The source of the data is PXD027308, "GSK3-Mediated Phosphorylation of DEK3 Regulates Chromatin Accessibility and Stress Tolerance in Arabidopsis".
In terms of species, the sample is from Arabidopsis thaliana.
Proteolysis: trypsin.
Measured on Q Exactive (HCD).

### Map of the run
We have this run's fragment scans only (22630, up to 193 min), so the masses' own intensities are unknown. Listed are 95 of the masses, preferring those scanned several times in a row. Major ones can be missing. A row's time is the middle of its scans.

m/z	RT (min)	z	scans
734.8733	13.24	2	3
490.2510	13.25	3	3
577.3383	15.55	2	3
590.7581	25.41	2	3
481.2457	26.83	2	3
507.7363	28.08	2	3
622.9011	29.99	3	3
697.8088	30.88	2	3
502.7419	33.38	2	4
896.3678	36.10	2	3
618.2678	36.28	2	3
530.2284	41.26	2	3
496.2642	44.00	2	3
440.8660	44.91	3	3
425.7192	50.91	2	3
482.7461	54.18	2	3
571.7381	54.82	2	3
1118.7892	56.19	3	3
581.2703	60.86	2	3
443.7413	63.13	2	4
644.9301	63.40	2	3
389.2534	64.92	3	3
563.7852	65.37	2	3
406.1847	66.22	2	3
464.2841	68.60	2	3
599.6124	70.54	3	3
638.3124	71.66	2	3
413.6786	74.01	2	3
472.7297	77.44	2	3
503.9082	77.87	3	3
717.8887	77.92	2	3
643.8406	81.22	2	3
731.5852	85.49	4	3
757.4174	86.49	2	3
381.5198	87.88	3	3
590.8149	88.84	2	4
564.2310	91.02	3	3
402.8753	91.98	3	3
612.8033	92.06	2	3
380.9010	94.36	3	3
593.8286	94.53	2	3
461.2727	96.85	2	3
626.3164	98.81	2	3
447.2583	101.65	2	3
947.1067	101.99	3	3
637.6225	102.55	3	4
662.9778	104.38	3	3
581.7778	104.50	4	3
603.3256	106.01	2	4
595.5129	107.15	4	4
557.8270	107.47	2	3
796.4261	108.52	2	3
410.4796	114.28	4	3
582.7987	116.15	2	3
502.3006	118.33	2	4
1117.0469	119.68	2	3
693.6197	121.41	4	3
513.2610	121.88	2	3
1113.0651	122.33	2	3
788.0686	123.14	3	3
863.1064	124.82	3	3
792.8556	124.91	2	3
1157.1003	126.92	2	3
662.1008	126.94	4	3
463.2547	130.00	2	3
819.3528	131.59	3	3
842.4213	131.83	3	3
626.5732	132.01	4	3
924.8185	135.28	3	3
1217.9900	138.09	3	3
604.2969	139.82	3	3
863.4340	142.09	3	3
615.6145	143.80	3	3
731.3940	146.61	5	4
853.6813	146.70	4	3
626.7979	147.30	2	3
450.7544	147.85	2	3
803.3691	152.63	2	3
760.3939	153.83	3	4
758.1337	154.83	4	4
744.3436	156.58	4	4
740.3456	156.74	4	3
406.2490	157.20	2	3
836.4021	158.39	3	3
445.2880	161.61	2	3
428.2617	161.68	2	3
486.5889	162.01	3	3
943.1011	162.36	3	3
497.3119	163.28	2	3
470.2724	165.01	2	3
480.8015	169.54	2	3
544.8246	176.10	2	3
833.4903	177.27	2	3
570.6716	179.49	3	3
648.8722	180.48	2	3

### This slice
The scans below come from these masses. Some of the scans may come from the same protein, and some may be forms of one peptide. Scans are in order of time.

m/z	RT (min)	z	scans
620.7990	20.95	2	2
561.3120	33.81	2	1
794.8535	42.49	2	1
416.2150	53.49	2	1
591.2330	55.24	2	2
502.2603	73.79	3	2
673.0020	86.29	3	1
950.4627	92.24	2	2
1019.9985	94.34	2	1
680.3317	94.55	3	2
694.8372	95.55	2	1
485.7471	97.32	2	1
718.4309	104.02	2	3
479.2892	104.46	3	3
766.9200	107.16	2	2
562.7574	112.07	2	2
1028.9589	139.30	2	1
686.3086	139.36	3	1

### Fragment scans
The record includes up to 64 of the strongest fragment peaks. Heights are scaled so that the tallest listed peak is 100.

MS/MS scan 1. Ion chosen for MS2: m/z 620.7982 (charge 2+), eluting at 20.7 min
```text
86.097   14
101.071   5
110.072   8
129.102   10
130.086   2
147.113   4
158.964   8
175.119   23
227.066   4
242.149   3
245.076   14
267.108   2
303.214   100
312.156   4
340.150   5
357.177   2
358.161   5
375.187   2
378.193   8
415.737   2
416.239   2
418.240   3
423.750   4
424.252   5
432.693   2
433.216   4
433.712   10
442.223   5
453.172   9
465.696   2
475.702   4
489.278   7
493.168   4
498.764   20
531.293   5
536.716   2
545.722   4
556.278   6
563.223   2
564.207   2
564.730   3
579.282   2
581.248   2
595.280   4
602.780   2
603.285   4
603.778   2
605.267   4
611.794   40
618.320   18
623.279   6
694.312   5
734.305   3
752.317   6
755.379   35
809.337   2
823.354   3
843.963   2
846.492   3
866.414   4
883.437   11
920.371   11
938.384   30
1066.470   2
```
Assignment: VRVSDDEDRK and a sodium ion in place of a proton (+21.982 Da), position not fixed by the fragments, fairly high
Protein: At1g80930/F23A5_23 (At1g80930, Q9SAG7)
Peak labels:
```text
86.097   14 [unassigned]
101.071   5 [unassigned]
110.072   8 [unassigned]
129.102   10 [y1-18]
130.086   2 [y1-17]
147.113   4 [y1]
158.964   8 [unassigned]
175.119   23 [unassigned]
227.066   4 [unassigned]
242.149   3 [unassigned]
245.076   14 [unassigned]
267.108   2 [unassigned]
303.214   100 [y2]
312.156   4 [unassigned]
340.150   5 [unassigned]
357.177   2 [unassigned]
358.161   5 [unassigned]
375.187   2 [unassigned]
378.193   8 [unassigned]
415.737   2 [unassigned]
416.239   2 [unassigned]
418.240   3 [y3]
423.750   4 [unassigned]
424.252   5 [unassigned]
432.693   2 [unassigned]
433.216   4 [unassigned]
433.712   10 [unassigned]
442.223   5 [unassigned]
453.172   9 [unassigned]
465.696   2 [unassigned]
475.702   4 [unassigned]
489.278   7 [unassigned]
493.168   4 [unassigned]
498.764   20 [unassigned]
531.293   5 [unassigned]
536.716   2 [unassigned]
545.722   4 [unassigned]
556.278   6 [unassigned]
563.223   2 [unassigned]
564.207   2 [unassigned]
564.730   3 [unassigned]
579.282   2 [b5]
581.248   2 [unassigned]
595.280   4 [unassigned]
602.780   2 [unassigned]
603.285   4 [unassigned]
603.778   2 [unassigned]
605.267   4 [unassigned]
611.794   40 [p-18^2+]
618.320   18 [unassigned]
623.279   6 [unassigned]
694.312   5 [b6]
734.305   3 [unassigned]
752.317   6 [unassigned]
755.379   35 [unassigned]
809.337   2 [unassigned]
823.354   3 [b7]
843.963   2 [unassigned]
846.492   3 [unassigned]
866.414   4 [unassigned]
883.437   11 [unassigned]
920.371   11 [b8-18]
938.384   30 [b8]
1066.470   2 [unassigned]
```

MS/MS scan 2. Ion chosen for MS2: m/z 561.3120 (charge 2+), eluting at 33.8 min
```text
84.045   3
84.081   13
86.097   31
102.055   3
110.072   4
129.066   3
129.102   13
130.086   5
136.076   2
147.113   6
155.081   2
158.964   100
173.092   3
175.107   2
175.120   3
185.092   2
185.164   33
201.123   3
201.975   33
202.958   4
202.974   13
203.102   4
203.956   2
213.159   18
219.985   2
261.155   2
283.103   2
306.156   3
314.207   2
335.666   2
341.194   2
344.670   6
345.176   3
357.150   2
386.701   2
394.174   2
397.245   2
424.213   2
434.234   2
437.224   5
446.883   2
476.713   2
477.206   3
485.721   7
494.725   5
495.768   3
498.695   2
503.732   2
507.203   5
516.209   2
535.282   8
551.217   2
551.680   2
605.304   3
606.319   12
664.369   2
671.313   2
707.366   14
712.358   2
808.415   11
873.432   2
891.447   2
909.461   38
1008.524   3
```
Assignment: IVTTTATTSAR, high
Protein: Uncharacterized protein T2O9.90 (T2O9.90, Q9M1D2)
Peak labels:
```text
84.045   3 [unassigned]
84.081   13 [unassigned]
86.097   31 [imm(L/I)]
102.055   3 [unassigned]
110.072   4 [unassigned]
129.066   3 [unassigned]
129.102   13 [unassigned]
130.086   5 [unassigned]
136.076   2 [unassigned]
147.113   6 [unassigned]
155.081   2 [unassigned]
158.964   100 [unassigned]
173.092   3 [unassigned]
175.107   2 [unassigned]
175.120   3 [y1]
185.092   2 [unassigned]
185.164   33 [a2]
201.123   3 [unassigned]
201.975   33 [unassigned]
202.958   4 [unassigned]
202.974   13 [unassigned]
203.102   4 [unassigned]
203.956   2 [unassigned]
213.159   18 [b2]
219.985   2 [unassigned]
261.155   2 [unassigned]
283.103   2 [unassigned]
306.156   3 [unassigned]
314.207   2 [b3]
335.666   2 [unassigned]
341.194   2 [unassigned]
344.670   6 [unassigned]
345.176   3 [unassigned]
357.150   2 [unassigned]
386.701   2 [unassigned]
394.174   2 [unassigned]
397.245   2 [b4-18]
424.213   2 [unassigned]
434.234   2 [y4]
437.224   5 [unassigned]
446.883   2 [unassigned]
476.713   2 [unassigned]
477.206   3 [unassigned]
485.721   7 [unassigned]
494.725   5 [unassigned]
495.768   3 [y10-18^2+]
498.695   2 [unassigned]
503.732   2 [unassigned]
507.203   5 [unassigned]
516.209   2 [unassigned]
535.282   8 [y5]
551.217   2 [unassigned]
551.680   2 [unassigned]
605.304   3 [unassigned]
606.319   12 [y6]
664.369   2 [unassigned]
671.313   2 [unassigned]
707.366   14 [y7]
712.358   2 [unassigned]
808.415   11 [y8]
873.432   2 [unassigned]
891.447   2 [y9-18]
909.461   38 [y9]
1008.524   3 [y10]
```

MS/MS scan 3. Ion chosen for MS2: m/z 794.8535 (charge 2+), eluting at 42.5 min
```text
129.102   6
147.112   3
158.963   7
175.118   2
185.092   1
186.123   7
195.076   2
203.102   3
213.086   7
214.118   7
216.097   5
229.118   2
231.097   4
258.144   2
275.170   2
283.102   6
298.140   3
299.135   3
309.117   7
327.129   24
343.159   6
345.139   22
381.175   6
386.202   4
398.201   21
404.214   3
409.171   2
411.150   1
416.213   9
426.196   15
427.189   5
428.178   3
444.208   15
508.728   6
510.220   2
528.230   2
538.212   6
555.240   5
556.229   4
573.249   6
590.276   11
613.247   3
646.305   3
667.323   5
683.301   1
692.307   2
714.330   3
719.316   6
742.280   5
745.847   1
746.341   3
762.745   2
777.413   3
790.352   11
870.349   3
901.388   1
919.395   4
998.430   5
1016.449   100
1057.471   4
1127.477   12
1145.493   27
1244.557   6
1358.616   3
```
Assignment: ETNVEPEAEGEEQK, high
Protein: Sister chromatid cohesion protein PDS5 homolog E (PDS5E, Q9S9P0)
Peak labels:
```text
129.102   6 [y1-18]
147.112   3 [y1]
158.963   7 [unassigned]
175.118   2 [unassigned]
185.092   1 [unassigned]
186.123   7 [internal NV-28]
195.076   2 [unassigned]
203.102   3 [a2]
213.086   7 [b2-18]
214.118   7 [internal NV]
216.097   5 [internal TN]
229.118   2 [internal VE]
231.097   4 [b2]
258.144   2 [y2-17]
275.170   2 [y2]
283.102   6 [unassigned]
298.140   3 [internal PEA]
299.135   3 [unassigned]
309.117   7 [unassigned]
327.129   24 [b3-18]
343.159   6 [internal NVE]
345.139   22 [b3]
381.175   6 [unassigned]
386.202   4 [y3-18]
398.201   21 [unassigned]
404.214   3 [y3]
409.171   2 [unassigned]
411.150   1 [unassigned]
416.213   9 [a4]
426.196   15 [b4-18]
427.189   5 [unassigned]
428.178   3 [unassigned]
444.208   15 [b4]
508.728   6 [y9^2+]
510.220   2 [unassigned]
528.230   2 [unassigned]
538.212   6 [unassigned]
555.240   5 [b5-18]
556.229   4 [b5-17]
573.249   6 [b5]
590.276   11 [y5]
613.247   3 [internal PEAEGE]
646.305   3 [unassigned]
667.323   5 [unassigned]
683.301   1 [unassigned]
692.307   2 [unassigned]
714.330   3 [unassigned]
719.316   6 [y6]
742.280   5 [unassigned]
745.847   1 [unassigned]
746.341   3 [unassigned]
762.745   2 [unassigned]
777.413   3 [unassigned]
790.352   11 [y7]
870.349   3 [unassigned]
901.388   1 [y8-18]
919.395   4 [y8]
998.430   5 [y9-18]
1016.449   100 [y9]
1057.471   4 [unassigned]
1127.477   12 [y10-18]
1145.493   27 [y10]
1244.557   6 [y11]
1358.616   3 [y12]
```

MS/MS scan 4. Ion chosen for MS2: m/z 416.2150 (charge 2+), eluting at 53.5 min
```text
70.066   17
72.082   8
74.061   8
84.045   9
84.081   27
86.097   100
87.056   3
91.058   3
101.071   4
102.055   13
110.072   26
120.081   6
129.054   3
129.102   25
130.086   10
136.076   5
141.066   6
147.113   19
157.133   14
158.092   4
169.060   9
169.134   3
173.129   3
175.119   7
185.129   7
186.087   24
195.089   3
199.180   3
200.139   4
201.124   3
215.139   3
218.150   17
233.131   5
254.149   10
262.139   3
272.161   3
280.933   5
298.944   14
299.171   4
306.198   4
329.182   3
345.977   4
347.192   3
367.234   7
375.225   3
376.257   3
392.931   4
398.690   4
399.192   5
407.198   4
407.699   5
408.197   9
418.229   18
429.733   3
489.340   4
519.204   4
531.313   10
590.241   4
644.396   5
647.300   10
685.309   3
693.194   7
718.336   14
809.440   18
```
Assignment: none found

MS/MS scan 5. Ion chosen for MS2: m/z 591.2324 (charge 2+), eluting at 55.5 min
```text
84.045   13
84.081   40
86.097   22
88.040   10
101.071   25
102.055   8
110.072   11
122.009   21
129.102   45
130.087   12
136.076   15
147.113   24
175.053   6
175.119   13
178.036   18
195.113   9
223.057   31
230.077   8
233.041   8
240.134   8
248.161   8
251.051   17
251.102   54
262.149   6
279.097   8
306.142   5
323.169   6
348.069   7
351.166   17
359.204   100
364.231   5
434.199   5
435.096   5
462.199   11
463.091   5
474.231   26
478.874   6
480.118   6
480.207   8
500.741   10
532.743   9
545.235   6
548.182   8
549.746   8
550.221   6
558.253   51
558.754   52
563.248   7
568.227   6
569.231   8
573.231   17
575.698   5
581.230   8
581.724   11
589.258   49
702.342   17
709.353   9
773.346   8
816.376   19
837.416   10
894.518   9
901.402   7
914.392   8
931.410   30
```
Assignment: C[+45.9877]TDNLDDPSR, fairly high
Protein: 12S seed storage protein CRA1 (CRA1, P15455)
Peak labels:
```text
84.045   13 [unassigned]
84.081   40 [unassigned]
86.097   22 [imm(L/I)]
88.040   10 [imm(D)]
101.071   25 [unassigned]
102.055   8 [unassigned]
110.072   11 [unassigned]
122.009   21 [a1]
129.102   45 [unassigned]
130.087   12 [unassigned]
136.076   15 [unassigned]
147.113   24 [unassigned]
175.053   6 [unassigned]
175.119   13 [y1]
178.036   18 [unassigned]
195.113   9 [unassigned]
223.057   31 [a2]
230.077   8 [unassigned]
233.041   8 [b2-18]
240.134   8 [unassigned]
248.161   8 [unassigned]
251.051   17 [b2]
251.102   54 [unassigned]
262.149   6 [y2]
279.097   8 [unassigned]
306.142   5 [unassigned]
323.169   6 [unassigned]
348.069   7 [b3-18]
351.166   17 [unassigned]
359.204   100 [y3]
364.231   5 [unassigned]
434.199   5 [unassigned]
435.096   5 [unassigned]
462.199   11 [unassigned]
463.091   5 [b4-17]
474.231   26 [y4]
478.874   6 [unassigned]
480.118   6 [b4]
480.207   8 [unassigned]
500.741   10 [unassigned]
532.743   9 [unassigned]
545.235   6 [unassigned]
548.182   8 [unassigned]
549.746   8 [unassigned]
550.221   6 [unassigned]
558.253   51 [unassigned]
558.754   52 [unassigned]
563.248   7 [unassigned]
568.227   6 [unassigned]
569.231   8 [unassigned]
573.231   17 [unassigned]
575.698   5 [unassigned]
581.230   8 [unassigned]
581.724   11 [unassigned]
589.258   49 [y5]
702.342   17 [y6]
709.353   9 [unassigned]
773.346   8 [unassigned]
816.376   19 [y7]
837.416   10 [unassigned]
894.518   9 [unassigned]
901.402   7 [unassigned]
914.392   8 [y8-17]
931.410   30 [y8]
```

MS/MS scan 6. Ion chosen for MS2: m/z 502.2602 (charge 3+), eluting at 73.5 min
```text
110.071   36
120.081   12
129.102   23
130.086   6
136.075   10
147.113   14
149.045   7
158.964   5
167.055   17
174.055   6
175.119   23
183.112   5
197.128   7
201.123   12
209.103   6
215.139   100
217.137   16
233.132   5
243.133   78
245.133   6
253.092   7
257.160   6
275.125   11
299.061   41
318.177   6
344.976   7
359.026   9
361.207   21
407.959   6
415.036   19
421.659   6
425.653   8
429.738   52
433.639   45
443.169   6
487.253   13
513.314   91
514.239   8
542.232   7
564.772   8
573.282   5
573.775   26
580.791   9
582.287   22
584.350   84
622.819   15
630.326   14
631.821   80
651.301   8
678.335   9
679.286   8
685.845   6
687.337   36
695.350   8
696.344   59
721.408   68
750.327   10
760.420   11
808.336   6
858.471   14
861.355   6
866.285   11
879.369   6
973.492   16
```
Assignment: IEVW(+3.99)DHHAPQLR, fairly high
Protein: 12S seed storage protein CRA1 (CRA1, P15455) (or a close relative)
Peak labels:
```text
110.071   36 [imm(H)]
120.081   12 [unassigned]
129.102   23 [unassigned]
130.086   6 [unassigned]
136.075   10 [unassigned]
147.113   14 [unassigned]
149.045   7 [unassigned]
158.964   5 [unassigned]
167.055   17 [unassigned]
174.055   6 [unassigned]
175.119   23 [y1]
183.112   5 [unassigned]
197.128   7 [unassigned]
201.123   12 [unassigned]
209.103   6 [internal HA]
215.139   100 [a2]
217.137   16 [unassigned]
233.132   5 [unassigned]
243.133   78 [b2]
245.133   6 [unassigned]
253.092   7 [internal DH]
257.160   6 [y4^2+]
275.125   11 [internal HH]
299.061   41 [unassigned]
318.177   6 [unassigned]
344.976   7 [unassigned]
359.026   9 [unassigned]
361.207   21 [y6^2+]
407.959   6 [unassigned]
415.036   19 [unassigned]
421.659   6 [unassigned]
425.653   8 [unassigned]
429.738   52 [y7^2+]
433.639   45 [unassigned]
443.169   6 [internal W(+3.99)DH]
487.253   13 [y8^2+]
513.314   91 [y4]
514.239   8 [unassigned]
542.232   7 [internal VW(+3.99)DH]
564.772   8 [unassigned]
573.282   5 [y9-18^2+]
573.775   26 [y9-17^2+]
580.791   9 [unassigned]
582.287   22 [y9^2+]
584.350   84 [y5]
622.819   15 [y10-18^2+]
630.326   14 [unassigned]
631.821   80 [y10^2+]
651.301   8 [unassigned]
678.335   9 [unassigned]
679.286   8 [unassigned]
685.845   6 [unassigned]
687.337   36 [y11-18^2+]
695.350   8 [unassigned]
696.344   59 [y11^2+]
721.408   68 [y6]
750.327   10 [unassigned]
760.420   11 [unassigned]
808.336   6 [unassigned]
858.471   14 [y7]
861.355   6 [unassigned]
866.285   11 [unassigned]
879.369   6 [unassigned]
973.492   16 [y8]
```

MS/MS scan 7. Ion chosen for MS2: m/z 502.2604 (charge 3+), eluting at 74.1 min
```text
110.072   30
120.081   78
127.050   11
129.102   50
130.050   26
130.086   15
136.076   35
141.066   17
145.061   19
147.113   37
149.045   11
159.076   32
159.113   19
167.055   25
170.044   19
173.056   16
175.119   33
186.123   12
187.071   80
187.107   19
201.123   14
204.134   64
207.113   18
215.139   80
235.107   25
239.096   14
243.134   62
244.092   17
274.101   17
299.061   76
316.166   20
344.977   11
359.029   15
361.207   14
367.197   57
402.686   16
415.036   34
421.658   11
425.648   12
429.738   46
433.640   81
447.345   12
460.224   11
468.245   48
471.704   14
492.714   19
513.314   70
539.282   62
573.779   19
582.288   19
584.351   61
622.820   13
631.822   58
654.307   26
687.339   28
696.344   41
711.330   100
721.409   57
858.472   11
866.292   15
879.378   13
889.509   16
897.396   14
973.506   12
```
The same precursor as scan 6. Recurring here: scan 6's y5, y6, y6^2+, y7, y7^2+, y9^2+, y10^2+ and y11^2+.
Assignment: IEVW(+3.99)DHHAPQLR, fairly high
Protein: 12S seed storage protein CRA1 (CRA1, P15455) (or a close relative)
Peak labels:
```text
110.072   30 [imm(H)]
120.081   78 [unassigned]
127.050   11 [unassigned]
129.102   50 [unassigned]
130.050   26 [unassigned]
130.086   15 [unassigned]
136.076   35 [unassigned]
141.066   17 [unassigned]
145.061   19 [unassigned]
147.113   37 [unassigned]
149.045   11 [unassigned]
159.076   32 [unassigned]
159.113   19 [unassigned]
167.055   25 [unassigned]
170.044   19 [unassigned]
173.056   16 [unassigned]
175.119   33 [y1]
186.123   12 [unassigned]
187.071   80 [unassigned]
187.107   19 [unassigned]
201.123   14 [unassigned]
204.134   64 [unassigned]
207.113   18 [unassigned]
215.139   80 [a2]
235.107   25 [unassigned]
239.096   14 [unassigned]
243.134   62 [b2]
244.092   17 [unassigned]
274.101   17 [unassigned]
299.061   76 [unassigned]
316.166   20 [unassigned]
344.977   11 [unassigned]
359.029   15 [unassigned]
361.207   14 [y6^2+]
367.197   57 [unassigned]
402.686   16 [unassigned]
415.036   34 [unassigned]
421.658   11 [unassigned]
425.648   12 [unassigned]
429.738   46 [y7^2+]
433.640   81 [unassigned]
447.345   12 [unassigned]
460.224   11 [unassigned]
468.245   48 [unassigned]
471.704   14 [unassigned]
492.714   19 [unassigned]
513.314   70 [y4]
539.282   62 [unassigned]
573.779   19 [y9-17^2+]
582.288   19 [y9^2+]
584.351   61 [y5]
622.820   13 [y10-18^2+]
631.822   58 [y10^2+]
654.307   26 [unassigned]
687.339   28 [y11-18^2+]
696.344   41 [y11^2+]
711.330   100 [unassigned]
721.409   57 [y6]
858.472   11 [y7]
866.292   15 [unassigned]
879.378   13 [unassigned]
889.509   16 [unassigned]
897.396   14 [unassigned]
973.506   12 [unassigned]
```

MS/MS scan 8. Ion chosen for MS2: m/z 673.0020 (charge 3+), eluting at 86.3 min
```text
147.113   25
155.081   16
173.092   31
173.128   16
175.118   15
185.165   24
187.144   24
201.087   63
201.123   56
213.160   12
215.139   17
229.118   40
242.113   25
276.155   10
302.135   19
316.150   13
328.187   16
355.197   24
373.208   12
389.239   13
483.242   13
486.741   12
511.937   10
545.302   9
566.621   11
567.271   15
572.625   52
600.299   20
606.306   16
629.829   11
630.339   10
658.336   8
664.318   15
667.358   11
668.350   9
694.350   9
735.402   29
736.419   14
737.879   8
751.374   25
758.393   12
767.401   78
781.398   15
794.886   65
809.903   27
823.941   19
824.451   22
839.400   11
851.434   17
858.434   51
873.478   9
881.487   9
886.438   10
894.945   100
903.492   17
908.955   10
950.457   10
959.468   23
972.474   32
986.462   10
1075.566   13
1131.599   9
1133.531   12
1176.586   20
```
Assignment: AETPGSGAGISSEHYAILEK, high
Protein: ASI1-immunoprecipitated protein 3 (AIPP3, Q8RXT5)
Peak labels:
```text
147.113   25 [y1]
155.081   16 [unassigned]
173.092   31 [a2]
173.128   16 [unassigned]
175.118   15 [unassigned]
185.165   24 [unassigned]
187.144   24 [unassigned]
201.087   63 [b2]
201.123   56 [unassigned]
213.160   12 [unassigned]
215.139   17 [unassigned]
229.118   40 [unassigned]
242.113   25 [internal PGS]
276.155   10 [y2]
302.135   19 [b3]
316.150   13 [unassigned]
328.187   16 [unassigned]
355.197   24 [unassigned]
373.208   12 [unassigned]
389.239   13 [y3]
483.242   13 [unassigned]
486.741   12 [unassigned]
511.937   10 [unassigned]
545.302   9 [unassigned]
566.621   11 [unassigned]
567.271   15 [unassigned]
572.625   52 [y17^3+]
600.299   20 [unassigned]
606.306   16 [y18^3+]
629.829   11 [unassigned]
630.339   10 [unassigned]
658.336   8 [unassigned]
664.318   15 [unassigned]
667.358   11 [unassigned]
668.350   9 [unassigned]
694.350   9 [unassigned]
735.402   29 [unassigned]
736.419   14 [y6]
737.879   8 [y14^2+]
751.374   25 [unassigned]
758.393   12 [unassigned]
767.401   78 [unassigned]
781.398   15 [y15^2+]
794.886   65 [unassigned]
809.903   27 [y16^2+]
823.941   19 [unassigned]
824.451   22 [unassigned]
839.400   11 [unassigned]
851.434   17 [unassigned]
858.434   51 [y17^2+]
873.478   9 [y7]
881.487   9 [unassigned]
886.438   10 [unassigned]
894.945   100 [unassigned]
903.492   17 [unassigned]
908.955   10 [y18^2+]
950.457   10 [unassigned]
959.468   23 [unassigned]
972.474   32 [unassigned]
986.462   10 [unassigned]
1075.566   13 [unassigned]
1131.599   9 [unassigned]
1133.531   12 [unassigned]
1176.586   20 [y10]
```

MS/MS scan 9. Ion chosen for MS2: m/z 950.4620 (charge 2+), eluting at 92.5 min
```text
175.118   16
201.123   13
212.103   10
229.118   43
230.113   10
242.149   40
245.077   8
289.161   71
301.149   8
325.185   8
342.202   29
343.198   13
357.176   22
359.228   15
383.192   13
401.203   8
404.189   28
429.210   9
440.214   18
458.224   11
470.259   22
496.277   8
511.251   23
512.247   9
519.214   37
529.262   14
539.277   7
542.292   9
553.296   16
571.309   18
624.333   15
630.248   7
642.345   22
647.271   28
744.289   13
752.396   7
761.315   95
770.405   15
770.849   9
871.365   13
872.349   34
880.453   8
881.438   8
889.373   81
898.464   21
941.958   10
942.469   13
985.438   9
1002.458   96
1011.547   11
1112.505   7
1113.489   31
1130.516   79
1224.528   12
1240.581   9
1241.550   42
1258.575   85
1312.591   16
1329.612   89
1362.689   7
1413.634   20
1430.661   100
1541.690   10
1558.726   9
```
Assignment: IDLQTAQQLQNQDDNR, high
Protein: 12S seed storage protein CRA1 (CRA1, P15455)
Peak labels:
```text
175.118   16 [y1]
201.123   13 [a2]
212.103   10 [internal QT-18]
229.118   43 [b2]
230.113   10 [internal QT]
242.149   40 [internal LQ]
245.077   8 [unassigned]
289.161   71 [y2]
301.149   8 [internal QTA]
325.185   8 [internal LQT-18]
342.202   29 [b3]
343.198   13 [internal LQT]
357.176   22 [internal DLQ]
359.228   15 [unassigned]
383.192   13 [unassigned]
401.203   8 [unassigned]
404.189   28 [y3]
429.210   9 [internal QTAQ]
440.214   18 [unassigned]
458.224   11 [internal DLQT]
470.259   22 [b4]
496.277   8 [unassigned]
511.251   23 [unassigned]
512.247   9 [unassigned]
519.214   37 [y4]
529.262   14 [unassigned]
539.277   7 [unassigned]
542.292   9 [unassigned]
553.296   16 [b5-18]
571.309   18 [b5]
624.333   15 [b6-18]
630.248   7 [y5-17]
642.345   22 [b6]
647.271   28 [y5]
744.289   13 [y6-17]
752.396   7 [b7-18]
761.315   95 [y6]
770.405   15 [b7]
770.849   9 [unassigned]
871.365   13 [y7-18]
872.349   34 [y7-17]
880.453   8 [b8-18]
881.438   8 [b8-17]
889.373   81 [y7]
898.464   21 [b8]
941.958   10 [unassigned]
942.469   13 [unassigned]
985.438   9 [y8-17]
1002.458   96 [y8]
1011.547   11 [b9]
1112.505   7 [y9-18]
1113.489   31 [y9-17]
1130.516   79 [y9]
1224.528   12 [unassigned]
1240.581   9 [unassigned]
1241.550   42 [y10-17]
1258.575   85 [y10]
1312.591   16 [y11-17]
1329.612   89 [y11]
1362.689   7 [unassigned]
1413.634   20 [y12-17]
1430.661   100 [y12]
1541.690   10 [y13-17]
1558.726   9 [y13]
```

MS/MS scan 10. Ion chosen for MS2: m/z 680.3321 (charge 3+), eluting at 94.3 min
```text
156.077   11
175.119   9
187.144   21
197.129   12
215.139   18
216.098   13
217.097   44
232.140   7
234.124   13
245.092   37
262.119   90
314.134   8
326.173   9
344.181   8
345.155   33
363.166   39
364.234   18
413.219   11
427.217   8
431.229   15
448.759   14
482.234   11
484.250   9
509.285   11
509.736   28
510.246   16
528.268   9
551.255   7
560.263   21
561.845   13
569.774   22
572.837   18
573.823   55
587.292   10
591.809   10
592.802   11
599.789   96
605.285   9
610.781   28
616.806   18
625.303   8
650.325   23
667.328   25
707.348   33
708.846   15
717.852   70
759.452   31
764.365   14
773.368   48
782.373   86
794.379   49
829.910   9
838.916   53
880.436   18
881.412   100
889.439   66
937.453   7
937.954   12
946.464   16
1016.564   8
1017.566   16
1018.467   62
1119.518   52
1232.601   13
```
Assignment: FNTLETTLTHSSGPASYGR, high
Protein: 12S seed storage protein CRA1 (CRA1, P15455)
Peak labels:
```text
156.077   11 [unassigned]
175.119   9 [y1]
187.144   21 [internal TL-28]
197.129   12 [internal TL-18]
215.139   18 [internal TL]
216.098   13 [internal NT]
217.097   44 [unassigned]
232.140   7 [y2]
234.124   13 [a2]
245.092   37 [b2-17]
262.119   90 [b2]
314.134   8 [unassigned]
326.173   9 [internal TLE-18]
344.181   8 [internal TLE]
345.155   33 [b3-18]
363.166   39 [b3]
364.234   18 [unassigned]
413.219   11 [unassigned]
427.217   8 [unassigned]
431.229   15 [unassigned]
448.759   14 [unassigned]
482.234   11 [y4]
484.250   9 [unassigned]
509.285   11 [unassigned]
509.736   28 [y10^2+]
510.246   16 [unassigned]
528.268   9 [unassigned]
551.255   7 [y11-18^2+]
560.263   21 [y11^2+]
561.845   13 [unassigned]
569.774   22 [unassigned]
572.837   18 [unassigned]
573.823   55 [unassigned]
587.292   10 [unassigned]
591.809   10 [unassigned]
592.802   11 [unassigned]
599.789   96 [unassigned]
605.285   9 [unassigned]
610.781   28 [unassigned]
616.806   18 [y12^2+]
625.303   8 [unassigned]
650.325   23 [y6]
667.328   25 [y13^2+]
707.348   33 [y7]
708.846   15 [y14-18^2+]
717.852   70 [y14^2+]
759.452   31 [unassigned]
764.365   14 [unassigned]
773.368   48 [y15-18^2+]
782.373   86 [y15^2+]
794.379   49 [y8]
829.910   9 [y16-18^2+]
838.916   53 [y16^2+]
880.436   18 [y17-18^2+]
881.412   100 [y9]
889.439   66 [y17^2+]
937.453   7 [y18-18^2+]
937.954   12 [y18-17^2+]
946.464   16 [y18^2+]
1016.564   8 [unassigned]
1017.566   16 [unassigned]
1018.467   62 [y10]
1119.518   52 [y11]
1232.601   13 [y12]
```

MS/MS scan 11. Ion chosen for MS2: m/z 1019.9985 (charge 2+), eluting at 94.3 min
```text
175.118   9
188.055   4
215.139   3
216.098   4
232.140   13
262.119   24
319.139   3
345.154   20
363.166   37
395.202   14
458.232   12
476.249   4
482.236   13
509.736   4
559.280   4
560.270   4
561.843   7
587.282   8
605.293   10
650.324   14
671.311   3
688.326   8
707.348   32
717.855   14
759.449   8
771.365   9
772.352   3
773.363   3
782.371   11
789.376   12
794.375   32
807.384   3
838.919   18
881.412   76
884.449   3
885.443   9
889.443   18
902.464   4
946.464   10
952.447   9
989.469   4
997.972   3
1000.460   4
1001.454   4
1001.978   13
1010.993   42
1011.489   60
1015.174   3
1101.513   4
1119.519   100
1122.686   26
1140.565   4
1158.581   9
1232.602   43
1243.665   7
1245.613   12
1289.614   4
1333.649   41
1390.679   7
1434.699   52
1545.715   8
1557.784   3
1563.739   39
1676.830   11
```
Same neutral mass as scan 10, in a different charge state and at about the same time. Recurring here: scan 10's y11, y11^2+, y12, y14^2+, y15^2+, y16^2+, y17^2+ and y18^2+.
Assignment: FNTLETTLTHSSGPASYGR, high
Protein: 12S seed storage protein CRA1 (CRA1, P15455)
Peak labels:
```text
175.118   9 [y1]
188.055   4 [unassigned]
215.139   3 [internal TL]
216.098   4 [internal NT]
232.140   13 [y2]
262.119   24 [b2]
319.139   3 [unassigned]
345.154   20 [b3-18]
363.166   37 [b3]
395.202   14 [y3]
458.232   12 [b4-18]
476.249   4 [b4]
482.236   13 [y4]
509.736   4 [y10^2+]
559.280   4 [unassigned]
560.270   4 [y11^2+]
561.843   7 [unassigned]
587.282   8 [b5-18]
605.293   10 [b5]
650.324   14 [y6]
671.311   3 [unassigned]
688.326   8 [b6-18]
707.348   32 [y7]
717.855   14 [y14^2+]
759.449   8 [unassigned]
771.365   9 [unassigned]
772.352   3 [unassigned]
773.363   3 [y15-18^2+]
782.371   11 [y15^2+]
789.376   12 [b7-18]
794.375   32 [y8]
807.384   3 [b7]
838.919   18 [y16^2+]
881.412   76 [y9]
884.449   3 [unassigned]
885.443   9 [unassigned]
889.443   18 [y17^2+]
902.464   4 [b8-18]
946.464   10 [y18^2+]
952.447   9 [unassigned]
989.469   4 [unassigned]
997.972   3 [unassigned]
1000.460   4 [y10-18]
1001.454   4 [y10-17]
1001.978   13 [unassigned]
1010.993   42 [p-18^2+]
1011.489   60 [p-17^2+]
1015.174   3 [unassigned]
1101.513   4 [y11-18]
1119.519   100 [y11]
1122.686   26 [unassigned]
1140.565   4 [b10-18]
1158.581   9 [b10]
1232.602   43 [y12]
1243.665   7 [unassigned]
1245.613   12 [b11]
1289.614   4 [unassigned]
1333.649   41 [y13]
1390.679   7 [unassigned]
1434.699   52 [y14]
1545.715   8 [y15-18]
1557.784   3 [b15]
1563.739   39 [y15]
1676.830   11 [y16]
```

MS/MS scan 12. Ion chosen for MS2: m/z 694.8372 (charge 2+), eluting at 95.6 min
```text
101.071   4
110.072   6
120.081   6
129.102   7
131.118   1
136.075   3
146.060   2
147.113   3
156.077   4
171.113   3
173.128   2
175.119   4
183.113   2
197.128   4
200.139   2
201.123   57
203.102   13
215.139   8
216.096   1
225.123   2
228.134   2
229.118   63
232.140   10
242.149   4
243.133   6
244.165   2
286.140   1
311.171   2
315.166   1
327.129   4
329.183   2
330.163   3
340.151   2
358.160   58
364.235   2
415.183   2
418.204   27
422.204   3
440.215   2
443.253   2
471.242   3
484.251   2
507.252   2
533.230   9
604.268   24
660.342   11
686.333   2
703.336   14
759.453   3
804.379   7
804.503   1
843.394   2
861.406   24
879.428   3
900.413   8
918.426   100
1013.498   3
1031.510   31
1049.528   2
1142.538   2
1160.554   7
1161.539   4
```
Assignment: DLEIGGTVADGEGR, high
Protein: At1g80930/F23A5_23 (At1g80930, Q9SAG7)
Peak labels:
```text
101.071   4 [unassigned]
110.072   6 [unassigned]
120.081   6 [unassigned]
129.102   7 [unassigned]
131.118   1 [unassigned]
136.075   3 [unassigned]
146.060   2 [unassigned]
147.113   3 [unassigned]
156.077   4 [unassigned]
171.113   3 [internal IG]
173.128   2 [unassigned]
175.119   4 [y1]
183.113   2 [unassigned]
197.128   4 [unassigned]
200.139   2 [unassigned]
201.123   57 [a2]
203.102   13 [unassigned]
215.139   8 [internal LE-28]
216.096   1 [internal GGT]
225.123   2 [internal LE-18]
228.134   2 [internal IGG]
229.118   63 [b2]
232.140   10 [y2]
242.149   4 [unassigned]
243.133   6 [internal LE]
244.165   2 [unassigned]
286.140   1 [internal VAD]
311.171   2 [unassigned]
315.166   1 [internal GGTV]
327.129   4 [unassigned]
329.183   2 [internal IGGT]
330.163   3 [a3]
340.151   2 [b3-18]
358.160   58 [b3]
364.235   2 [unassigned]
415.183   2 [unassigned]
418.204   27 [y4]
422.204   3 [y9-18^2+]
440.215   2 [unassigned]
443.253   2 [a4]
471.242   3 [b4]
484.251   2 [unassigned]
507.252   2 [y11-18^2+]
533.230   9 [y5]
604.268   24 [y6]
660.342   11 [unassigned]
686.333   2 [b7]
703.336   14 [y7]
759.453   3 [unassigned]
804.379   7 [y8]
804.503   1 [unassigned]
843.394   2 [y9-18]
861.406   24 [y9]
879.428   3 [unassigned]
900.413   8 [y10-18]
918.426   100 [y10]
1013.498   3 [y11-18]
1031.510   31 [y11]
1049.528   2 [unassigned]
1142.538   2 [y12-18]
1160.554   7 [y12]
1161.539   4 [unassigned]
```

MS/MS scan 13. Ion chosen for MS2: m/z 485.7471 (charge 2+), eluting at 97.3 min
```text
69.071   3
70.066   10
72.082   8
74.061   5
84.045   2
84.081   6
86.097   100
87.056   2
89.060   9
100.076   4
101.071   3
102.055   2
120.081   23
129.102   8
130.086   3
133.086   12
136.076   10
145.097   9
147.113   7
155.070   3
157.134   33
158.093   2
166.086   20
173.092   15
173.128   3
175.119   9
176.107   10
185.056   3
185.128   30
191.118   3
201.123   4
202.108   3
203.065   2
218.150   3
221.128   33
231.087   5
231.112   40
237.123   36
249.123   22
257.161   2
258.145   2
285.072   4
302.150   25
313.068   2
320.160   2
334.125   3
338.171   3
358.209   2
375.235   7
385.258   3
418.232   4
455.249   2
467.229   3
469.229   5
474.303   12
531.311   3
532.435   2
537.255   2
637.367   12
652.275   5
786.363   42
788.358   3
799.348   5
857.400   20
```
Assignment: IAC[+45.9877]YVTVR, fairly high
Protein: Large ribosomal subunit protein uL5z (RPL11A, P42795) (or a close relative)
Peak labels:
```text
69.071   3 [unassigned]
70.066   10 [unassigned]
72.082   8 [imm(V)]
74.061   5 [imm(T)]
84.045   2 [unassigned]
84.081   6 [unassigned]
86.097   100 [imm(L/I)]
87.056   2 [unassigned]
89.060   9 [unassigned]
100.076   4 [unassigned]
101.071   3 [unassigned]
102.055   2 [unassigned]
120.081   23 [unassigned]
129.102   8 [unassigned]
130.086   3 [unassigned]
133.086   12 [unassigned]
136.076   10 [imm(Y)]
145.097   9 [unassigned]
147.113   7 [unassigned]
155.070   3 [unassigned]
157.134   33 [a2]
158.093   2 [y1-17]
166.086   20 [unassigned]
173.092   15 [unassigned]
173.128   3 [internal VT-28]
175.119   9 [y1]
176.107   10 [unassigned]
185.056   3 [unassigned]
185.128   30 [b2]
191.118   3 [unassigned]
201.123   4 [internal VT]
202.108   3 [unassigned]
203.065   2 [unassigned]
218.150   3 [unassigned]
221.128   33 [unassigned]
231.087   5 [unassigned]
231.112   40 [unassigned]
237.123   36 [unassigned]
249.123   22 [unassigned]
257.161   2 [y2-17]
258.145   2 [unassigned]
285.072   4 [internal C[+45.9877]Y-28]
302.150   25 [unassigned]
313.068   2 [internal C[+45.9877]Y]
320.160   2 [unassigned]
334.125   3 [b3]
338.171   3 [unassigned]
358.209   2 [y3-17]
375.235   7 [y3]
385.258   3 [unassigned]
418.232   4 [unassigned]
455.249   2 [unassigned]
467.229   3 [unassigned]
469.229   5 [unassigned]
474.303   12 [y4]
531.311   3 [unassigned]
532.435   2 [unassigned]
537.255   2 [unassigned]
637.367   12 [y5]
652.275   5 [unassigned]
786.363   42 [y6]
788.358   3 [unassigned]
799.348   5 [unassigned]
857.400   20 [y7]
```

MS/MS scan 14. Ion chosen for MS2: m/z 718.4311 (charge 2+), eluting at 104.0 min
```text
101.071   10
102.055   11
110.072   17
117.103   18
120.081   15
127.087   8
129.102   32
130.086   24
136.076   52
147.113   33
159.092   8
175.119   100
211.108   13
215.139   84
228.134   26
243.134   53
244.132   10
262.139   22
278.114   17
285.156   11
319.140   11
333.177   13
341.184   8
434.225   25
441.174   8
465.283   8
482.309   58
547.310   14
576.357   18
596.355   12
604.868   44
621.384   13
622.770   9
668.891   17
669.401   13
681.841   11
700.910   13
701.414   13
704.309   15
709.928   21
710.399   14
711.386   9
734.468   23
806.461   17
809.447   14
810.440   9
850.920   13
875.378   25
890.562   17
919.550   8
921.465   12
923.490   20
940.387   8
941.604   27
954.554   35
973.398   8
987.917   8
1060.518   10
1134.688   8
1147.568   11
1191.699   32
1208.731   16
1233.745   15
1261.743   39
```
Assignment: VQGPFGVIRPPLR, fairly high
Protein: 12S seed storage protein CRA1 (CRA1, P15455)
Peak labels:
```text
101.071   10 [imm(Q)]
102.055   11 [unassigned]
110.072   17 [unassigned]
117.103   18 [unassigned]
120.081   15 [imm(F)]
127.087   8 [unassigned]
129.102   32 [unassigned]
130.086   24 [unassigned]
136.076   52 [unassigned]
147.113   33 [unassigned]
159.092   8 [unassigned]
175.119   100 [y1]
211.108   13 [b2-17]
215.139   84 [unassigned]
228.134   26 [b2]
243.134   53 [unassigned]
244.132   10 [unassigned]
262.139   22 [unassigned]
278.114   17 [unassigned]
285.156   11 [b3]
319.140   11 [unassigned]
333.177   13 [unassigned]
341.184   8 [unassigned]
434.225   25 [unassigned]
441.174   8 [unassigned]
465.283   8 [y4-17]
482.309   58 [y4]
547.310   14 [unassigned]
576.357   18 [y10^2+]
596.355   12 [y11-17^2+]
604.868   44 [y11^2+]
621.384   13 [y5-17]
622.770   9 [unassigned]
668.891   17 [y12^2+]
669.401   13 [unassigned]
681.841   11 [unassigned]
700.910   13 [unassigned]
701.414   13 [unassigned]
704.309   15 [unassigned]
709.928   21 [unassigned]
710.399   14 [unassigned]
711.386   9 [unassigned]
734.468   23 [y6-17]
806.461   17 [unassigned]
809.447   14 [unassigned]
810.440   9 [unassigned]
850.920   13 [unassigned]
875.378   25 [unassigned]
890.562   17 [y8-17]
919.550   8 [unassigned]
921.465   12 [unassigned]
923.490   20 [unassigned]
940.387   8 [unassigned]
941.604   27 [unassigned]
954.554   35 [b9]
973.398   8 [unassigned]
987.917   8 [unassigned]
1060.518   10 [unassigned]
1134.688   8 [y10-17]
1147.568   11 [unassigned]
1191.699   32 [y11-17]
1208.731   16 [y11]
1233.745   15 [a12]
1261.743   39 [b12]
```

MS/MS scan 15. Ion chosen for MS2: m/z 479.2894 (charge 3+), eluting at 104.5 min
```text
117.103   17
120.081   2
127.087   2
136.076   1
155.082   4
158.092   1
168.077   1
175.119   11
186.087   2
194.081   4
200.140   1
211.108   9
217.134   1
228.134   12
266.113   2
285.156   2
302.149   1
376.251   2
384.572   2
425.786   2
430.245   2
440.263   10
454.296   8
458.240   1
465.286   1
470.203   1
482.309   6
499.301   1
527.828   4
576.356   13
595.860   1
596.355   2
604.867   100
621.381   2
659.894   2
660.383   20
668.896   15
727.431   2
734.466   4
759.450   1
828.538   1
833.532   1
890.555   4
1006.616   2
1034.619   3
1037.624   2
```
Same neutral mass as scan 14, at another charge and at about the same time. Recurring here: that scan's b2, b3, y1, y4, y10^2+, y11^2+ and y12^2+.
Assignment: VQGPFGVIRPPLR, high
Protein: 12S seed storage protein CRA1 (CRA1, P15455)
Peak labels:
```text
117.103   17 [unassigned]
120.081   2 [imm(F)]
127.087   2 [internal GP-28]
136.076   1 [unassigned]
155.082   4 [internal GP]
158.092   1 [y1-17]
168.077   1 [unassigned]
175.119   11 [y1]
186.087   2 [internal QG]
194.081   4 [unassigned]
200.140   1 [a2]
211.108   9 [b2-17]
217.134   1 [unassigned]
228.134   12 [b2]
266.113   2 [unassigned]
285.156   2 [b3]
302.149   1 [internal GPF]
376.251   2 [y6^2+]
384.572   2 [y10^3+]
425.786   2 [y7^2+]
430.245   2 [unassigned]
440.263   10 [unassigned]
454.296   8 [y8^2+]
458.240   1 [unassigned]
465.286   1 [y4-17]
470.203   1 [unassigned]
482.309   6 [y4]
499.301   1 [unassigned]
527.828   4 [y9^2+]
576.356   13 [y10^2+]
595.860   1 [unassigned]
596.355   2 [y11-17^2+]
604.867   100 [y11^2+]
621.381   2 [y5-17]
659.894   2 [unassigned]
660.383   20 [y12-17^2+]
668.896   15 [y12^2+]
727.431   2 [unassigned]
734.466   4 [y6-17]
759.450   1 [unassigned]
828.538   1 [unassigned]
833.532   1 [y7-17]
890.555   4 [y8-17]
1006.616   2 [unassigned]
1034.619   3 [unassigned]
1037.624   2 [y9-17]
```

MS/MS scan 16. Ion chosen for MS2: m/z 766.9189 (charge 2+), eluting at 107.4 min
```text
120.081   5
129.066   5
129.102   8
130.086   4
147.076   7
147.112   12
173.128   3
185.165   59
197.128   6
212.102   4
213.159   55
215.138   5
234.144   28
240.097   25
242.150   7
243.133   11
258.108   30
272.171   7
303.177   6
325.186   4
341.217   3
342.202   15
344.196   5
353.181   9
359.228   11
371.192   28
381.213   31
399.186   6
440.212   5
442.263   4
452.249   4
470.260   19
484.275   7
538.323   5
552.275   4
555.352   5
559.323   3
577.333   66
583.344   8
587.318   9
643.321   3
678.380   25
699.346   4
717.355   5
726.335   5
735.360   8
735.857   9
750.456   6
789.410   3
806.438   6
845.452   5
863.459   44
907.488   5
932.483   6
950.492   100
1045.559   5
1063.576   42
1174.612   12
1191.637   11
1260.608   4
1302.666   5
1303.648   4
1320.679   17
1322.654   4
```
Assignment: VLEQLSGQTPVFSK, high
Protein: Large ribosomal subunit protein uL5z (RPL11A, P42795) (or a close relative)
Peak labels:
```text
120.081   5 [imm(F)]
129.066   5 [unassigned]
129.102   8 [y1-18]
130.086   4 [y1-17]
147.076   7 [unassigned]
147.112   12 [y1]
173.128   3 [unassigned]
185.165   59 [a2]
197.128   6 [internal PV]
212.102   4 [unassigned]
213.159   55 [b2]
215.138   5 [internal LE-28]
234.144   28 [y2]
240.097   25 [internal EQ-18]
242.150   7 [internal QL]
243.133   11 [internal LE]
258.108   30 [internal EQ]
272.171   7 [unassigned]
303.177   6 [unassigned]
325.186   4 [unassigned]
341.217   3 [unassigned]
342.202   15 [b3]
344.196   5 [internal PVF]
353.181   9 [internal LEQ-18]
359.228   11 [unassigned]
371.192   28 [internal LEQ]
381.213   31 [y3]
399.186   6 [unassigned]
440.212   5 [unassigned]
442.263   4 [a4]
452.249   4 [b4-18]
470.260   19 [b4]
484.275   7 [internal LEQL]
538.323   5 [unassigned]
552.275   4 [unassigned]
555.352   5 [a5]
559.323   3 [y5-18]
577.333   66 [y5]
583.344   8 [b5]
587.318   9 [y11-18^2+]
643.321   3 [unassigned]
678.380   25 [y6]
699.346   4 [unassigned]
717.355   5 [unassigned]
726.335   5 [unassigned]
735.360   8 [unassigned]
735.857   9 [unassigned]
750.456   6 [unassigned]
789.410   3 [y7-17]
806.438   6 [y7]
845.452   5 [y8-18]
863.459   44 [y8]
907.488   5 [unassigned]
932.483   6 [y9-18]
950.492   100 [y9]
1045.559   5 [y10-18]
1063.576   42 [y10]
1174.612   12 [y11-17]
1191.637   11 [y11]
1260.608   4 [unassigned]
1302.666   5 [y12-18]
1303.648   4 [y12-17]
1320.679   17 [y12]
1322.654   4 [unassigned]
```

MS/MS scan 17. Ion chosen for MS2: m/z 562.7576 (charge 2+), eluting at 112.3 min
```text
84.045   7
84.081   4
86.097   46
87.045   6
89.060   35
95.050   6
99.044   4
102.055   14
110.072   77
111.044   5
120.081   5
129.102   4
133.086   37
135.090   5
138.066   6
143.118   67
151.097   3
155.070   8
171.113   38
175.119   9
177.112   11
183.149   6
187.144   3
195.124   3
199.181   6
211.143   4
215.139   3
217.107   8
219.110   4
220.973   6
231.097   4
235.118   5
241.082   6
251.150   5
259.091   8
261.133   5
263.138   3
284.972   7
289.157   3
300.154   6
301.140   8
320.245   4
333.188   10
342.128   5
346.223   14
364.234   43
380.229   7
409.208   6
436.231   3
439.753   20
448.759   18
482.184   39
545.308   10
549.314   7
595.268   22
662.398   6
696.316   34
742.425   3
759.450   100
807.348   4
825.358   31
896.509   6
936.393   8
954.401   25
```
Assignment: GLEETIC[+45.9877]SAR, fairly high
Protein: 12S seed storage protein CRA1 (CRA1, P15455)
Peak labels:
```text
84.045   7 [imm(E-18)]
84.081   4 [unassigned]
86.097   46 [imm(L/I)]
87.045   6 [unassigned]
89.060   35 [unassigned]
95.050   6 [unassigned]
99.044   4 [unassigned]
102.055   14 [imm(E)]
110.072   77 [unassigned]
111.044   5 [unassigned]
120.081   5 [unassigned]
129.102   4 [unassigned]
133.086   37 [unassigned]
135.090   5 [unassigned]
138.066   6 [unassigned]
143.118   67 [a2]
151.097   3 [unassigned]
155.070   8 [unassigned]
171.113   38 [b2]
175.119   9 [y1]
177.112   11 [unassigned]
183.149   6 [unassigned]
187.144   3 [unassigned]
195.124   3 [unassigned]
199.181   6 [unassigned]
211.143   4 [unassigned]
215.139   3 [unassigned]
217.107   8 [unassigned]
219.110   4 [unassigned]
220.973   6 [unassigned]
231.097   4 [unassigned]
235.118   5 [unassigned]
241.082   6 [unassigned]
251.150   5 [unassigned]
259.091   8 [unassigned]
261.133   5 [unassigned]
263.138   3 [unassigned]
284.972   7 [unassigned]
289.157   3 [unassigned]
300.154   6 [b3]
301.140   8 [unassigned]
320.245   4 [unassigned]
333.188   10 [y3]
342.128   5 [unassigned]
346.223   14 [unassigned]
364.234   43 [unassigned]
380.229   7 [unassigned]
409.208   6 [unassigned]
436.231   3 [unassigned]
439.753   20 [unassigned]
448.759   18 [unassigned]
482.184   39 [y4]
545.308   10 [unassigned]
549.314   7 [unassigned]
595.268   22 [y5]
662.398   6 [unassigned]
696.316   34 [y6]
742.425   3 [unassigned]
759.450   100 [unassigned]
807.348   4 [y7-18]
825.358   31 [y7]
896.509   6 [unassigned]
936.393   8 [y8-18]
954.401   25 [y8]
```

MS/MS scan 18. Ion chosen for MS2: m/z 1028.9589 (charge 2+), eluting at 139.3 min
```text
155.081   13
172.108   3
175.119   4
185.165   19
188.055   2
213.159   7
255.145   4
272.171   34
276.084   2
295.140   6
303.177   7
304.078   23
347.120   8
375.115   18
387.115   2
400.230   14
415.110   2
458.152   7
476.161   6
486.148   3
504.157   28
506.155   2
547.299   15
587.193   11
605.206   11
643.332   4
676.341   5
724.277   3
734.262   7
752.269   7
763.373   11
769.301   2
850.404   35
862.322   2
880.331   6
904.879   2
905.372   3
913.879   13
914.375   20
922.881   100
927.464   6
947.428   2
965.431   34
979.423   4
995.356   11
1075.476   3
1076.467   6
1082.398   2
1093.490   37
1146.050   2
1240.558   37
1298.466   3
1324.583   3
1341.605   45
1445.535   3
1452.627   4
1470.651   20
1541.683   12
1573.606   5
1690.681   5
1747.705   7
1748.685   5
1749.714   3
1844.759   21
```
Assignment: VIPGC[+45.9877]AETFQDSSEFQPR, fairly high
Protein: 12S seed storage protein CRA1 (CRA1, P15455)
Peak labels:
```text
155.081   13 [internal PG]
172.108   3 [unassigned]
175.119   4 [y1]
185.165   19 [a2]
188.055   2 [unassigned]
213.159   7 [b2]
255.145   4 [y2-17]
272.171   34 [y2]
276.084   2 [unassigned]
295.140   6 [unassigned]
303.177   7 [unassigned]
304.078   23 [internal PGC[+45.9877]]
347.120   8 [unassigned]
375.115   18 [internal PGC[+45.9877]A]
387.115   2 [unassigned]
400.230   14 [y3]
415.110   2 [unassigned]
458.152   7 [unassigned]
476.161   6 [unassigned]
486.148   3 [unassigned]
504.157   28 [internal PGC[+45.9877]AE]
506.155   2 [unassigned]
547.299   15 [y4]
587.193   11 [unassigned]
605.206   11 [internal PGC[+45.9877]AET]
643.332   4 [unassigned]
676.341   5 [y5]
724.277   3 [unassigned]
734.262   7 [unassigned]
752.269   7 [unassigned]
763.373   11 [y6]
769.301   2 [unassigned]
850.404   35 [y7]
862.322   2 [unassigned]
880.331   6 [unassigned]
904.879   2 [unassigned]
905.372   3 [unassigned]
913.879   13 [y16-18^2+]
914.375   20 [y16-17^2+]
922.881   100 [y16^2+]
927.464   6 [unassigned]
947.428   2 [y8-18]
965.431   34 [y8]
979.423   4 [y17^2+]
995.356   11 [unassigned]
1075.476   3 [unassigned]
1076.467   6 [y9-17]
1082.398   2 [unassigned]
1093.490   37 [y9]
1146.050   2 [unassigned]
1240.558   37 [y10]
1298.466   3 [unassigned]
1324.583   3 [y11-17]
1341.605   45 [y11]
1445.535   3 [unassigned]
1452.627   4 [y12-18]
1470.651   20 [y12]
1541.683   12 [y13]
1573.606   5 [unassigned]
1690.681   5 [y14]
1747.705   7 [y15]
1748.685   5 [unassigned]
1749.714   3 [unassigned]
1844.759   21 [y16]
```

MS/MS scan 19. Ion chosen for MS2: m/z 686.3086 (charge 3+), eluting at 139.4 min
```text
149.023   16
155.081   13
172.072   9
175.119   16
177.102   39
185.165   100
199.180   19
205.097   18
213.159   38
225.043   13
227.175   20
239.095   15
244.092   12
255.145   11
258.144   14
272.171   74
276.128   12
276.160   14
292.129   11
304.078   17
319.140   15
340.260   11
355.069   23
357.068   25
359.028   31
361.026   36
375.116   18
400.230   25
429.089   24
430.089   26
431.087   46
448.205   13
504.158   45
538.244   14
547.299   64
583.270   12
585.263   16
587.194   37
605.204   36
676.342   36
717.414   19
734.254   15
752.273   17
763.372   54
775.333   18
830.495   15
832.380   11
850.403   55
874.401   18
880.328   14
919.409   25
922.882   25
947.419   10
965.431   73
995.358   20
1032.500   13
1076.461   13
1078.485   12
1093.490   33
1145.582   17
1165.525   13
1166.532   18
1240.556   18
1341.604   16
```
The same neutral mass as scan 18, in a different charge state and at about the same time. The peaks in common include that scan's y5, y6, y7, y8, y9, y10, y11 and y16^2+.
Assignment: VIPGC[+45.9877]AETFQDSSEFQPR, fairly high
Protein: 12S seed storage protein CRA1 (CRA1, P15455)
Peak labels:
```text
149.023   16 [unassigned]
155.081   13 [internal PG]
172.072   9 [unassigned]
175.119   16 [y1]
177.102   39 [unassigned]
185.165   100 [a2]
199.180   19 [unassigned]
205.097   18 [unassigned]
213.159   38 [b2]
225.043   13 [unassigned]
227.175   20 [unassigned]
239.095   15 [unassigned]
244.092   12 [internal QD]
255.145   11 [y2-17]
258.144   14 [unassigned]
272.171   74 [y2]
276.128   12 [unassigned]
276.160   14 [unassigned]
292.129   11 [unassigned]
304.078   17 [internal PGC[+45.9877]]
319.140   15 [unassigned]
340.260   11 [unassigned]
355.069   23 [unassigned]
357.068   25 [unassigned]
359.028   31 [unassigned]
361.026   36 [unassigned]
375.116   18 [internal PGC[+45.9877]A]
400.230   25 [y3]
429.089   24 [unassigned]
430.089   26 [unassigned]
431.087   46 [unassigned]
448.205   13 [unassigned]
504.158   45 [internal PGC[+45.9877]AE]
538.244   14 [y9-18^2+]
547.299   64 [y4]
583.270   12 [unassigned]
585.263   16 [unassigned]
587.194   37 [unassigned]
605.204   36 [internal PGC[+45.9877]AET]
676.342   36 [y5]
717.414   19 [unassigned]
734.254   15 [unassigned]
752.273   17 [unassigned]
763.372   54 [y6]
775.333   18 [unassigned]
830.495   15 [unassigned]
832.380   11 [unassigned]
850.403   55 [y7]
874.401   18 [unassigned]
880.328   14 [unassigned]
919.409   25 [unassigned]
922.882   25 [y16^2+]
947.419   10 [y8-18]
965.431   73 [y8]
995.358   20 [unassigned]
1032.500   13 [unassigned]
1076.461   13 [y9-17]
1078.485   12 [unassigned]
1093.490   33 [y9]
1145.582   17 [unassigned]
1165.525   13 [unassigned]
1166.532   18 [unassigned]
1240.556   18 [y10]
1341.604   16 [y11]
```

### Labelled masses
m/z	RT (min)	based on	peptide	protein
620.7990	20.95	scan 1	VRVSDDEDRK, carrying a sodium ion in place of a proton (+21.982 Da) at an undetermined site	At1g80930/F23A5_23 (Q9SAG7)
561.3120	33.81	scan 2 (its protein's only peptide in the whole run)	IVTTTATTSAR	T2O9.90 (rests on one peptide)
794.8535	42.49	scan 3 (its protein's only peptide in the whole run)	ETNVEPEAEGEEQK	PDS5E (rests on one peptide)
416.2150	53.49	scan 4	not assigned	-
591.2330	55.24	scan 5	C[+45.9877]TDNLDDPSR	CRA1
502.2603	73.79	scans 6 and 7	IEVW(+3.99)DHHAPQLR	CRA1 (or a close relative)
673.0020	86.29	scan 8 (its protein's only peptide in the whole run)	AETPGSGAGISSEHYAILEK	AIPP3 (rests on one peptide)
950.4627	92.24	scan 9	IDLQTAQQLQNQDDNR	CRA1
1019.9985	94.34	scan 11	FNTLETTLTHSSGPASYGR	CRA1
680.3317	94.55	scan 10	FNTLETTLTHSSGPASYGR	CRA1
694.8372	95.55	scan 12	DLEIGGTVADGEGR	At1g80930/F23A5_23 (Q9SAG7)
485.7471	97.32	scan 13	IAC[+45.9877]YVTVR	RPL11A (or a close relative)
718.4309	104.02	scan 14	VQGPFGVIRPPLR	CRA1
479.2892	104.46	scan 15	VQGPFGVIRPPLR	CRA1
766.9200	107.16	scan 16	VLEQLSGQTPVFSK	RPL11A (or a close relative)
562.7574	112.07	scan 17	GLEETIC[+45.9877]SAR	CRA1
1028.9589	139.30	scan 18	VIPGC[+45.9877]AETFQDSSEFQPR	CRA1
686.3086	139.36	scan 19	VIPGC[+45.9877]AETFQDSSEFQPR	CRA1

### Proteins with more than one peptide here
- Scans 1 and 12: 2 peptides of At1g80930/F23A5_23 (At1g80930, Q9SAG7). These scans cover residues 42-51 and 56-69 of its 900 residues.
- Scans 5, 6, 7, 9, 10, 11, 14, 15, 17, 18 and 19: 7 peptides of 12S seed storage protein CRA1 (CRA1, P15455). These scans cover residues 57-68, 108-125, 230-245, 251-263, 283-302 and 448-466 of its 472 residues. 1 of the peptides could also come from a close relative.
- Scans 13 and 16: 2 peptides of Large ribosomal subunit protein uL5z (RPL11A, P42795). These scans cover residues 38-51 and 67-74 of its 182 residues. Each could also come from a close relative.